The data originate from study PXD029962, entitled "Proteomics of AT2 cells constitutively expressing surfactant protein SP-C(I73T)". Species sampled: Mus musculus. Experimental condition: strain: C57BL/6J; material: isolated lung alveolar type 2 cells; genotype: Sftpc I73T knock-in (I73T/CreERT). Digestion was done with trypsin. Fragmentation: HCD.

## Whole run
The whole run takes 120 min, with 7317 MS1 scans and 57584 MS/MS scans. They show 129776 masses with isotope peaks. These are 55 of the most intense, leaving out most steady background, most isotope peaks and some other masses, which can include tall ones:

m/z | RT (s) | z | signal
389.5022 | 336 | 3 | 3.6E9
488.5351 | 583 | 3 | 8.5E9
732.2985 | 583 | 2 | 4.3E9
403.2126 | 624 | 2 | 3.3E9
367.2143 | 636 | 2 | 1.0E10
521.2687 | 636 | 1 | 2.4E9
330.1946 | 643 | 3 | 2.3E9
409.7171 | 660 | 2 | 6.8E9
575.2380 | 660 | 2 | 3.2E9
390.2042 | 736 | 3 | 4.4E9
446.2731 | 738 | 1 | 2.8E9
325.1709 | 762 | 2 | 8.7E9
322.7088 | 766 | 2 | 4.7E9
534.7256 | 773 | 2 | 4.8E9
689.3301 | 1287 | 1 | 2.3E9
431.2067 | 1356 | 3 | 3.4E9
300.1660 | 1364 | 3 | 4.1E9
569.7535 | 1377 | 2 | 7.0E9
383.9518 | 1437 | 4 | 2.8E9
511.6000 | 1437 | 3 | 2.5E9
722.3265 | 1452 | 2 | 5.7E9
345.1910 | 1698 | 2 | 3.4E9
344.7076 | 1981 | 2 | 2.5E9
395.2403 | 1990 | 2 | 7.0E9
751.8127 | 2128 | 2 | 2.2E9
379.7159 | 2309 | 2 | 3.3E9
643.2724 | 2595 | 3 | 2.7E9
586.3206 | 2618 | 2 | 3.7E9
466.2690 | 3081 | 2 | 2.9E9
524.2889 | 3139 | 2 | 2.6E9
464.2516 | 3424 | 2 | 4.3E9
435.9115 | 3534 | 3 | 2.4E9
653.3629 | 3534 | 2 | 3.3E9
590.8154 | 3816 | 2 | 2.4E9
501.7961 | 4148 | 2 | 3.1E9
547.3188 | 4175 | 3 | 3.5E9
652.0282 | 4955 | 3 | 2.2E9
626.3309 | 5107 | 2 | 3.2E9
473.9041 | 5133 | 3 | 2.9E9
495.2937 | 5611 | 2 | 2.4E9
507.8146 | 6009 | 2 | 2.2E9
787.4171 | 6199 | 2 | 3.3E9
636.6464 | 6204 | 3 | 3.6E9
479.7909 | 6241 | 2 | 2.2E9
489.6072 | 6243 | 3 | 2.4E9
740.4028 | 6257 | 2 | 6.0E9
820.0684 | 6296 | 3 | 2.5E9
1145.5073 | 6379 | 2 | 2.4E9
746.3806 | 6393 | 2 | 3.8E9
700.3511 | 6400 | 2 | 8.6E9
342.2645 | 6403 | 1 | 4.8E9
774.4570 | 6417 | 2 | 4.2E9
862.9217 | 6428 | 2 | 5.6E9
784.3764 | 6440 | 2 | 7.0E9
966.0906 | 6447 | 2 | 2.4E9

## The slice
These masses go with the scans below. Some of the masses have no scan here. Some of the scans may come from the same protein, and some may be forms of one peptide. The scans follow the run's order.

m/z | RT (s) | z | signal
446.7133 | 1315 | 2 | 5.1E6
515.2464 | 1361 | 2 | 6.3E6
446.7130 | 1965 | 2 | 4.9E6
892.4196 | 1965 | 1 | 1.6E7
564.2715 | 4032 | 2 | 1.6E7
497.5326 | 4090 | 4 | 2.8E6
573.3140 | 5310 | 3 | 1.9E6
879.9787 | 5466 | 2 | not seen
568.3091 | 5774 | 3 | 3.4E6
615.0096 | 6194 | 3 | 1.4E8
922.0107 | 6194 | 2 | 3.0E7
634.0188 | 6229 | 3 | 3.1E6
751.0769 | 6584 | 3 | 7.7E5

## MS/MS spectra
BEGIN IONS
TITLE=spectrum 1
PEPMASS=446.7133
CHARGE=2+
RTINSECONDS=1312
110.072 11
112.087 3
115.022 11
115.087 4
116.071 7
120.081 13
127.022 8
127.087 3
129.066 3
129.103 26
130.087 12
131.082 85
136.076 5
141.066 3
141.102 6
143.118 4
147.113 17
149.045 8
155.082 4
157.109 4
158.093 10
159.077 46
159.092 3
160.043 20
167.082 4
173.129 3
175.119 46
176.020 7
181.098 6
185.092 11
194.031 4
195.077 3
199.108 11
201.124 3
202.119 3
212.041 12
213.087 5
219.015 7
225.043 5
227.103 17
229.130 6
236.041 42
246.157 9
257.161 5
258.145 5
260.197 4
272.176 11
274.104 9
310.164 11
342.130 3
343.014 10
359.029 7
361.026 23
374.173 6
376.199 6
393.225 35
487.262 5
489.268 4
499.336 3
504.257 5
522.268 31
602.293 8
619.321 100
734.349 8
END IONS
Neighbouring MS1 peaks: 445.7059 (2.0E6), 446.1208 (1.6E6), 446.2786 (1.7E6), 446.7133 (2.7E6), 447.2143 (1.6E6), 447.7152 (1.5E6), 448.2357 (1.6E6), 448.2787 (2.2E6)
First choice: SADPEFAR (0.99)
Source protein: Carbonyl reductase [NADPH] 2 (Cbr2, P08074)
Peak annotations: 619.321 -> y5 | 131.082 -> a2 | 159.077 -> b2 | 175.119 -> y1 | 393.225 -> y3 | 522.268 -> y4 | 227.103 -> internal PE | 120.081 -> imm. F | 199.108 -> internal PE-CO | 310.164 -> y5++ | 185.092 -> internal DP-CO | 158.093 -> y1-NH3 | 246.157 -> y2 | 274.104 -> b3 | 734.349 -> y6 | 602.293 -> y5-NH3 | 229.130 -> y2-NH3 | 376.199 -> y3-NH3 | 374.173 -> internal PEF | 504.257 -> y4-H2O | 213.087 -> internal DP | 157.109 -> y1-H2O | 342.130 -> internal DPE | 141.066 -> b2-H2O | 112.087 -> imm. R-NH3

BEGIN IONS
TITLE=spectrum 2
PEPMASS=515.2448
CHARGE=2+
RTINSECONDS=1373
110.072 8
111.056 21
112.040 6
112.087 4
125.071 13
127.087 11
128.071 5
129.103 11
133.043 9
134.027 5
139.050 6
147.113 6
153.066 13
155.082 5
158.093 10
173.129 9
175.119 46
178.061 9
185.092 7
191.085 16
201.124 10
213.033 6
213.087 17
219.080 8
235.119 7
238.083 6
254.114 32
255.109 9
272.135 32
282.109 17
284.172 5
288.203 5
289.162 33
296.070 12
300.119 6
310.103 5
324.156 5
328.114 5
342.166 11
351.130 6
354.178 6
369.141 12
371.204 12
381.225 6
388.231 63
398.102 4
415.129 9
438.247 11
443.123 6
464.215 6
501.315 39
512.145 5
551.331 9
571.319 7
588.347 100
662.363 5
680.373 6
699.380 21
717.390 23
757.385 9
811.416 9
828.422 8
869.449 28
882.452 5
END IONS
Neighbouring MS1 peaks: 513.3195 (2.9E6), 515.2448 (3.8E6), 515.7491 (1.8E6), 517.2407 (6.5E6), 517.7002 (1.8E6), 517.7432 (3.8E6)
First choice: M[+15.9949]AMELGPHK (0.90)
Source protein: Carbonyl reductase [NADPH] 2 (Cbr2, P08074)
Peak annotations: 191.085 -> a2 | 129.103 -> y1-H2O | 438.247 -> y4 | 551.331 -> y5 | 811.416 -> y7 | 110.072 -> imm. H | 219.080 -> b2 | 680.373 -> y6 | 381.225 -> y3 | 147.113 -> y1 | 662.363 -> y6-H2O | 284.172 -> y2 | 155.082 -> b2-CH4SO | 882.452 -> y8

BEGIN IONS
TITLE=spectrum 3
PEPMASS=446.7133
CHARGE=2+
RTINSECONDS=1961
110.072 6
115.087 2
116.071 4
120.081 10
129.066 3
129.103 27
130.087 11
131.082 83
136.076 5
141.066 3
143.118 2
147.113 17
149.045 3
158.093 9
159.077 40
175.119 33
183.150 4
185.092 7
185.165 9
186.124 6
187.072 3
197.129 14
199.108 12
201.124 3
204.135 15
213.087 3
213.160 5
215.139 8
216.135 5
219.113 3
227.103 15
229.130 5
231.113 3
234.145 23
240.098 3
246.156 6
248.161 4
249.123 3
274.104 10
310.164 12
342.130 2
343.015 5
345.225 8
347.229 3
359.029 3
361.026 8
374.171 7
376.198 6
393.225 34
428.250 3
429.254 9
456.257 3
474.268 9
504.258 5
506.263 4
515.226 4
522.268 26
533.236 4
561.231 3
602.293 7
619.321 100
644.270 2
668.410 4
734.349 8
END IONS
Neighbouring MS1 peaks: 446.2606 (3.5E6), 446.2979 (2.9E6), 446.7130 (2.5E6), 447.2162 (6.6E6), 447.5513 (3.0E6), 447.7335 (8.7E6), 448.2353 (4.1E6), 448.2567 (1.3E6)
The same precursor as scan 1, but 11 min later. Shared peaks include that scan's b3, y1, y2, y3, y4, y5, y5++ and y6.
First choice: SADPEFAR (0.99)
Source protein: Carbonyl reductase [NADPH] 2 (Cbr2, P08074)
Peak annotations: 619.321 -> y5 | 131.082 -> a2 | 159.077 -> b2 | 393.225 -> y3 | 175.119 -> y1 | 522.268 -> y4 | 227.103 -> internal PE | 199.108 -> internal PE-CO | 310.164 -> y5++ | 120.081 -> imm. F | 274.104 -> b3 | 158.093 -> y1-NH3 | 734.349 -> y6 | 602.293 -> y5-NH3 | 374.171 -> internal PEF | 185.092 -> internal DP-CO | 376.198 -> y3-NH3 | 246.156 -> y2 | 229.130 -> y2-NH3 | 504.258 -> y4-H2O | 213.087 -> internal DP | 219.113 -> internal FA | 141.066 -> b2-H2O | 187.072 -> internal AD | 342.130 -> internal DPE

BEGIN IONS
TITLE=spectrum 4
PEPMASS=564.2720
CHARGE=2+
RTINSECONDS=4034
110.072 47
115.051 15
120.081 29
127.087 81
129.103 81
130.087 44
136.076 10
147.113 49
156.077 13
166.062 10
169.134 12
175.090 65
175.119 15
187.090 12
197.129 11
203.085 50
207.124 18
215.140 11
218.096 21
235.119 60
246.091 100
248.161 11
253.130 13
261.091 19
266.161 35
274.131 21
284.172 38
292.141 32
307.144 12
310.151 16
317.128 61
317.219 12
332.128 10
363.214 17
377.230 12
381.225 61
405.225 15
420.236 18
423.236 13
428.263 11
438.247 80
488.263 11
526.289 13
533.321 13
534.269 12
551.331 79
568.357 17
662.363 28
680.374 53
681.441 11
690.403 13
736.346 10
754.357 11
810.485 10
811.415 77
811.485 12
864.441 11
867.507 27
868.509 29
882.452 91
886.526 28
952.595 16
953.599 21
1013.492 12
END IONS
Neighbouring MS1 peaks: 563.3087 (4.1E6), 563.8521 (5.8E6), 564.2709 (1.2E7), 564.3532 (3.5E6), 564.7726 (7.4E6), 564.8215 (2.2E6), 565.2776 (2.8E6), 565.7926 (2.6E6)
Relative to scan 2, this peptide measures about 98.05 Da heavier. The peaks in common include scan 2's y1, y2, y3, y4, y5, y6, y7 and y8. Shifted by that mass: that scan's b2 to 317.128 (b3 here).
First choice: [+43.0058]-AMAMELGPHK (0.90)
Source protein: Carbonyl reductase [NADPH] 2 (Cbr2, P08074)
Peak annotations: 246.091 -> b2 | 882.452 -> y8 | 129.103 -> y1-H2O | 438.247 -> y4 | 551.331 -> y5 | 811.415 -> y7 | 175.090 -> internal MA-CO | 381.225 -> y3 | 317.128 -> b3 | 235.119 -> internal PH | 680.374 -> y6 | 203.085 -> internal MA | 147.113 -> y1 | 110.072 -> imm. H | 130.087 -> y1-NH3 | 284.172 -> y2 | 266.161 -> y2-H2O | 292.141 -> internal GPH | 662.363 -> y6-H2O | 218.096 -> a2 | 261.091 -> internal ME | 207.124 -> internal PH-CO | 420.236 -> y4-H2O | 363.214 -> y3-H2O | 115.051 -> b1 | 405.225 -> internal LGPH | 1013.492 -> y9 | 864.441 -> y8-H2O | 332.128 -> internal AME

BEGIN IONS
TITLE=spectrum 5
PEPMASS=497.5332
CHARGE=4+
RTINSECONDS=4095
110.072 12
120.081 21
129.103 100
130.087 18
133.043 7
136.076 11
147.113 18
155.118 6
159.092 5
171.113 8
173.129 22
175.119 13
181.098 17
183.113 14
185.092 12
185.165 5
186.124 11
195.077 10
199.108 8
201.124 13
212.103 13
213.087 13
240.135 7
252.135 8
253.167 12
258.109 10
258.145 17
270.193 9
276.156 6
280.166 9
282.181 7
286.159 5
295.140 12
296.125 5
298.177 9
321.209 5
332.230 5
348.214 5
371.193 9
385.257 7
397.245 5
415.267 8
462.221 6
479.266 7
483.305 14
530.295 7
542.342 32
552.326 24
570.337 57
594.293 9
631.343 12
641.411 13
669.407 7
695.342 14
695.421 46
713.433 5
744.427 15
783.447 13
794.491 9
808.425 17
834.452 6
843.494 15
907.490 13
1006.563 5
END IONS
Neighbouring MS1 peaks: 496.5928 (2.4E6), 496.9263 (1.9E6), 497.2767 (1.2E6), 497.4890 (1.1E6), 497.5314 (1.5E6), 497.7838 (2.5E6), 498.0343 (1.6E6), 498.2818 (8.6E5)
First choice: IRVNSVNPTVVLTDM[+15.9949]GKK (0.99)
Source protein: Carbonyl reductase [NADPH] 2 (Cbr2, P08074)
Peak annotations: 129.103 -> y1-H2O | 570.337 -> b5 | 542.342 -> a5 | 552.326 -> b5-H2O | 130.087 -> y1-NH3 | 147.113 -> y1 | 808.425 -> y7 | 843.494 -> y8-CH4SO | 744.427 -> y7-CH4SO | 483.305 -> b4 | 695.342 -> y6 | 907.490 -> y8 | 783.447 -> b7 | 641.411 -> a6 | 253.167 -> b2-NH3 | 631.343 -> y6-CH4SO | 280.166 -> internal PTV-H2O | 594.293 -> y5 | 298.177 -> internal PTV | 270.193 -> b2 | 415.267 -> y4-CH4SO | 479.266 -> y4 | 669.407 -> b6 | 530.295 -> y5-CH4SO | 240.135 -> y4++ | 397.245 -> internal PTVV | 1006.563 -> y9 | 332.230 -> y3

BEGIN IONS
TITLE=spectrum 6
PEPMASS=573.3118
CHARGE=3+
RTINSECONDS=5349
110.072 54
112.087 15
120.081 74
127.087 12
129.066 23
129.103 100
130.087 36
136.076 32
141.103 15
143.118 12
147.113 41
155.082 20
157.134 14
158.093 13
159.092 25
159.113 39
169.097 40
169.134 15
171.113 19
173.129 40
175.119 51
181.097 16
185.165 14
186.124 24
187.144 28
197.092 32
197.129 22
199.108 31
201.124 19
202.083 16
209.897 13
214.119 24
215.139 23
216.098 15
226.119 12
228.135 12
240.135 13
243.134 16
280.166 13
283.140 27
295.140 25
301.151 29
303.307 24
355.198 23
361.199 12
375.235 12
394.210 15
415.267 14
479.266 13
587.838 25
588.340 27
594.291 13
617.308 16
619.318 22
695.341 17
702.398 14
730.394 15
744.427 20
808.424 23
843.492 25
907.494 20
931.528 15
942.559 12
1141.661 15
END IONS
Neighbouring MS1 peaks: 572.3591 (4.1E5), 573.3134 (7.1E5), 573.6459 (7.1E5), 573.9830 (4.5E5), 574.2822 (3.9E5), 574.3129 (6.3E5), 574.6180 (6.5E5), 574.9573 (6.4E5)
Relative to scan 5, the neutral mass is about 269.19 Da lighter. The peaks in common include that scan's y1, y4, y4++, y5, y6, y7 and y8. Shifted by that mass: that scan's b4 to 214.119 (b2 here), b5 to 301.151 (b3 here).
First choice: VNSVNPTVVLTDM[+15.9949]GKK (0.99)
Source protein: Carbonyl reductase [NADPH] 2 (Cbr2, P08074)
Peak annotations: 129.103 -> y1-H2O | 147.113 -> y1 | 130.087 -> y1-NH3 | 197.092 -> b2-NH3 | 301.151 -> b3 | 283.140 -> b3-H2O | 843.492 -> y8-CH4SO | 214.119 -> b2 | 186.124 -> a2 | 808.424 -> y7 | 907.494 -> y8 | 744.427 -> y7-CH4SO | 695.341 -> y6 | 415.267 -> y4-CH4SO | 479.266 -> y4 | 594.291 -> y5 | 240.135 -> y4++ | 942.559 -> y9-CH4SO

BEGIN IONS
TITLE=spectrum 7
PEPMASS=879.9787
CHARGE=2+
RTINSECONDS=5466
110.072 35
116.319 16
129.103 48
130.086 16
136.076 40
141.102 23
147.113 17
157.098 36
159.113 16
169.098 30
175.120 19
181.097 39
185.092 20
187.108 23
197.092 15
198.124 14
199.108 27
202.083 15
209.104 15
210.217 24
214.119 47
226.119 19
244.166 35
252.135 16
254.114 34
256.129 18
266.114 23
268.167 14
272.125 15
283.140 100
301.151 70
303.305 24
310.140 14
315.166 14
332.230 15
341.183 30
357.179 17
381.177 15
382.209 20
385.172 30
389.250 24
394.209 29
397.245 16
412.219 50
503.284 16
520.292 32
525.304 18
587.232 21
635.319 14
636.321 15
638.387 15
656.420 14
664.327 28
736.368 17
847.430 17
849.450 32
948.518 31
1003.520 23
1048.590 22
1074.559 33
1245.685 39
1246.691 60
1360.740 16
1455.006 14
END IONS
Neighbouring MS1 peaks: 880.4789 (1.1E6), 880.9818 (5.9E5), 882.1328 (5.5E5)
Against scan 6, this peptide measures about 41.03 Da heavier. Recurring here: scan 6's b2, b3 and y1. Shifted by that mass: scan 6's y4 to 520.292, y5 to 635.319, y6 to 736.368, y7 to 849.450, y8 to 948.518.
First choice: VNSVNPTVVLTDMGK[+57.0215]K (0.75) / none of these (0.25)
Source protein: Carbonyl reductase [NADPH] 2 (Cbr2, P08074), if the peptide is right
Peak annotations: 283.140 -> b3-H2O | 301.151 -> b3 | 412.219 -> internal VNPT | 129.103 -> y1-H2O | 214.119 -> b2 | 1245.685 -> y11 | 520.292 -> y4 | 849.450 -> y7 | 948.518 -> y8 | 389.250 -> y3 | 382.209 -> b4-H2O | 147.113 -> y1 | 736.368 -> y6 | 397.245 -> internal PTVV | 130.086 -> y1-NH3 | 197.092 -> b2-NH3 | 332.230 -> y2 | 635.319 -> y5

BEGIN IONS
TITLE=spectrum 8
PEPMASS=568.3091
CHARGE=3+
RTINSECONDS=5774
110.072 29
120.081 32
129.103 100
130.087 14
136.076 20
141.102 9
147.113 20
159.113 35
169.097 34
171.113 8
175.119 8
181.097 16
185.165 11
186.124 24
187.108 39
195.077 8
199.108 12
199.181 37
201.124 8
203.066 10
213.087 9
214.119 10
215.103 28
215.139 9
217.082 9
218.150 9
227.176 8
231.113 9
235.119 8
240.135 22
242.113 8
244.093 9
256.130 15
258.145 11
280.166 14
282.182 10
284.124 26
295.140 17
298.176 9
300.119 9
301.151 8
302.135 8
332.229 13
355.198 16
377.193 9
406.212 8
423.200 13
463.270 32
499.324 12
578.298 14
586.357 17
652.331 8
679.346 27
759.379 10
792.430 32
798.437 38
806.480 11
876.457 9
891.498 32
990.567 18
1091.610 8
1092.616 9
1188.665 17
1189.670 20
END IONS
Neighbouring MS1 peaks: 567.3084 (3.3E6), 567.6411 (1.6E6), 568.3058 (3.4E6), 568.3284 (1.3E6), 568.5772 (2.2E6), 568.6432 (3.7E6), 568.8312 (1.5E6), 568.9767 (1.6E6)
First choice: VN[+0.9840]SVNPTVVLTDMGKK (0.90)
Source protein: Carbonyl reductase [NADPH] 2 (Cbr2, P08074)
Peak annotations: 129.103 -> y1-H2O | 187.108 -> a2 | 891.498 -> y8 | 792.430 -> y7 | 463.270 -> y4 | 215.103 -> b2 | 679.346 -> y6 | 284.124 -> b3-H2O | 147.113 -> y1 | 1189.670 -> y11 isotope | 990.567 -> y9 | 1188.665 -> y11 | 130.087 -> y1-NH3 | 280.166 -> internal PTV-H2O | 578.298 -> y5 | 332.229 -> y3 | 1092.616 -> y10 isotope | 298.176 -> internal PTV | 302.135 -> b3 | 1091.610 -> y10 | 301.151 -> internal SVN

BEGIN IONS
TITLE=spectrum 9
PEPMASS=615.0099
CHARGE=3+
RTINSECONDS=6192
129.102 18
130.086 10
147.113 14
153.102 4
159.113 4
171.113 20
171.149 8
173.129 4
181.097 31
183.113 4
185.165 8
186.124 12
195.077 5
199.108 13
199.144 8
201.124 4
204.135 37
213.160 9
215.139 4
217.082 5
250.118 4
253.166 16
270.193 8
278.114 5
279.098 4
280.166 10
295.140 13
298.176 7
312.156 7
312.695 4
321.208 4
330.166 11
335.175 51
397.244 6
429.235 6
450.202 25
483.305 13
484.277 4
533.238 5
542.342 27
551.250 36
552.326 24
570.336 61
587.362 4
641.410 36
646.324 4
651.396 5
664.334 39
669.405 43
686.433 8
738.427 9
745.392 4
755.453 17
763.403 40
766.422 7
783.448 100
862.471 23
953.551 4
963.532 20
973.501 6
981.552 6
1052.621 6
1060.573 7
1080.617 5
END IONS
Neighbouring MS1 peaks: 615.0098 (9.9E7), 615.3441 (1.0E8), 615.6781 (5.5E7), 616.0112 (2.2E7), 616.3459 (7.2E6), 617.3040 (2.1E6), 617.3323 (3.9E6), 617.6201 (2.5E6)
Compared with scan 5, this peptide measures about 144.10 Da lighter. Recurring here: scan 5's b2, b4, b5, b6, b7 and y1. Shifted by that mass: that scan's y4 to 335.175 (y3 here), y5 to 450.202 (y4 here), y6 to 551.250 (y5 here), y7 to 664.334 (y6 here), y8 to 763.403 (y7 here).
First choice: IRVNSVNPTVVLTDMGK (0.99)
Source protein: Carbonyl reductase [NADPH] 2 (Cbr2, P08074)
Peak annotations: 783.448 -> b7 | 570.336 -> b5 | 335.175 -> y3 | 669.405 -> b6 | 763.403 -> y7 | 664.334 -> y6 | 204.135 -> y2 | 551.250 -> y5 | 641.410 -> a6 | 181.097 -> internal PT-H2O | 542.342 -> a5 | 450.202 -> y4 | 552.326 -> b5-H2O | 862.471 -> y8 | 171.113 -> internal PT-CO | 129.102 -> y1-H2O | 755.453 -> a7 | 253.166 -> b2-NH3 | 147.113 -> y1 | 199.108 -> internal PT | 483.305 -> b4 | 186.124 -> y2-H2O | 330.166 -> internal LTD | 280.166 -> internal PTV-H2O | 130.086 -> y1-NH3 | 213.160 -> internal VL | 185.165 -> internal VL-CO | 199.144 -> internal VV | 270.193 -> b2 | 171.149 -> internal VV-CO | 312.156 -> internal LTD-H2O | 766.422 -> b7-NH3 | 1060.573 -> y10 | 298.176 -> internal PTV | 397.244 -> internal PTVV | 1052.621 -> a10 | 429.235 -> internal VLTD | 981.552 -> b9 | 1080.617 -> b10 | 533.238 -> y5-H2O | 217.082 -> internal TD | 651.396 -> b6-H2O | 745.392 -> y7-H2O | 173.129 -> internal TV-CO | 646.324 -> y6-H2O | 215.139 -> internal LT | 953.551 -> a9 | 183.113 -> internal TV-H2O | 201.124 -> internal TV

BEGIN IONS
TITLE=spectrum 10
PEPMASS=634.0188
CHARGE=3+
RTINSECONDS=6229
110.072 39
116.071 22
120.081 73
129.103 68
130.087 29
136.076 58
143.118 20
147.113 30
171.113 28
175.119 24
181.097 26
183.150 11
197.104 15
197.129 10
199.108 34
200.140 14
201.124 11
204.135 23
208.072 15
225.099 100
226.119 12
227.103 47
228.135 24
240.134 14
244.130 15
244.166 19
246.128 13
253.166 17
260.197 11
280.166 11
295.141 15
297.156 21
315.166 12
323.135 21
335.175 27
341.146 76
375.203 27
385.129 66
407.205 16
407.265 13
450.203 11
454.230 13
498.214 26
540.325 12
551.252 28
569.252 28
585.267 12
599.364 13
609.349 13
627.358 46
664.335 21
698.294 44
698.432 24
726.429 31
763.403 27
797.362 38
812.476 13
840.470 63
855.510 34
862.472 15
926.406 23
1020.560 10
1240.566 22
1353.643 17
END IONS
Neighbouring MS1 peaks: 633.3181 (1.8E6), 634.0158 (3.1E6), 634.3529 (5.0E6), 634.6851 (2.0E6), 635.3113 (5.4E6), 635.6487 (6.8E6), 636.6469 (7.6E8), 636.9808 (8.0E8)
Relative to scan 9, this peptide measures about 57.03 Da heavier. Recurring here: that scan's y1, y2, y3, y4, y5, y6, y7 and y8. Shifted by that mass: scan 9's b4 to 540.325, b5 to 627.358, b6 to 726.429, b7 to 840.470.
First choice: [+57.0215]-IRVNSVNPTVVLTDMGK (0.80) / none of these (0.20)
Source protein: Carbonyl reductase [NADPH] 2 (Cbr2, P08074), if the peptide is right
Peak annotations: 129.103 -> y1-H2O | 840.470 -> b7 | 627.358 -> b5 | 726.429 -> b6 | 147.113 -> y1 | 130.087 -> y1-NH3 | 171.113 -> b1 | 551.252 -> y5 | 335.175 -> y3 | 763.403 -> y7 | 698.432 -> a6 | 204.135 -> y2 | 664.335 -> y6 | 143.118 -> a1 | 862.472 -> y8 | 812.476 -> a7 | 599.364 -> a5 | 609.349 -> b5-H2O | 540.325 -> b4 | 450.203 -> y4 | 1020.560 -> b9-H2O

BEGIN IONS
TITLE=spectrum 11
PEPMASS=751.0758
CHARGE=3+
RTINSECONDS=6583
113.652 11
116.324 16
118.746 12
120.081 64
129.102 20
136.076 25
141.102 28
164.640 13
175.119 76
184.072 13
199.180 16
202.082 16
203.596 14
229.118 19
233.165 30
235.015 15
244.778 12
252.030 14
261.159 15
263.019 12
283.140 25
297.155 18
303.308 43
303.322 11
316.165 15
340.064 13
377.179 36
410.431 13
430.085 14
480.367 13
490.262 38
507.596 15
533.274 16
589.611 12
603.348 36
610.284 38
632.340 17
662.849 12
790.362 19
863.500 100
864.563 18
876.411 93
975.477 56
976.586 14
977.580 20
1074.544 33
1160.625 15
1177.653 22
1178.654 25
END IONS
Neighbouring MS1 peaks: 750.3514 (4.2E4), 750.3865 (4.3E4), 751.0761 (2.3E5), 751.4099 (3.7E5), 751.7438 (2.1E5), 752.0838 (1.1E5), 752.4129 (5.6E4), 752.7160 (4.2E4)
First choice: K[+57.0215]FAEVEDVVNSILFLLSDR (0.35) / KFAE[+57.0215]VEDVVNSILFLLSDR (0.25) / [+57.0215]-KFAEVEDVVNSILFLLSDR (0.10) / none of these (0.30)
Source protein: Carbonyl reductase [NADPH] 2 (Cbr2, P08074), if the peptide is right
Peak annotations (first sequence): 863.500 -> y7 | 876.411 -> b7 | 175.119 -> y1 | 120.081 -> imm. F | 975.477 -> b8 | 490.262 -> y4 | 603.348 -> y5 | 377.179 -> y3 | 1074.544 -> b9 | 233.165 -> internal LF-CO | 1178.654 -> y10 isotope | 1177.653 -> y10 | 229.118 -> internal EV | 632.340 -> b5 | 202.082 -> internal NS | 533.274 -> b4 | 316.165 -> b2-NH3 | 261.159 -> internal LF | 1160.625 -> y10-NH3 | 976.586 -> y8 | 184.072 -> internal NS-H2O

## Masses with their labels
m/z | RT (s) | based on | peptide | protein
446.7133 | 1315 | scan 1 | SADPEFAR | Cbr2
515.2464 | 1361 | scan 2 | M[+15.9949]AMELGPHK | Cbr2
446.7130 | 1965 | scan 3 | SADPEFAR | Cbr2
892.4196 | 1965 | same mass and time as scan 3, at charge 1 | SADPEFAR | Cbr2
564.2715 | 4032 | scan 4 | [+43.0058]-AMAMELGPHK | Cbr2
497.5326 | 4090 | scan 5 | IRVNSVNPTVVLTDM[+15.9949]GKK | Cbr2
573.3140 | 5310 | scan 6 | VNSVNPTVVLTDM[+15.9949]GKK | Cbr2
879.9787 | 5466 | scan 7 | VNSVNPTVVLTDMGK[+57.0215]K (uncertain) | Cbr2, if the peptide is right
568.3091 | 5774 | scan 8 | VN[+0.9840]SVNPTVVLTDMGKK | Cbr2
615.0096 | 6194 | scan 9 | IRVNSVNPTVVLTDMGK | Cbr2
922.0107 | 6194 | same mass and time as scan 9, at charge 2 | IRVNSVNPTVVLTDMGK | Cbr2
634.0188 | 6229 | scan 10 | [+57.0215]-IRVNSVNPTVVLTDMGK (uncertain) | Cbr2, if the peptide is right
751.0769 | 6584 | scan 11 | K[+57.0215]FAEVEDVVNSILFLLSDR (only a guess) | Cbr2, if the peptide is right

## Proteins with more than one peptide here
- Scans 1, 2, 3, 4, 5, 6, 8 and 9: 6 peptides of Carbonyl reductase [NADPH] 2 (Cbr2, P08074). These scans cover residues 162-189 and 191-198 of its 244 residues. Scans 7, 10 and 11 may belong here too.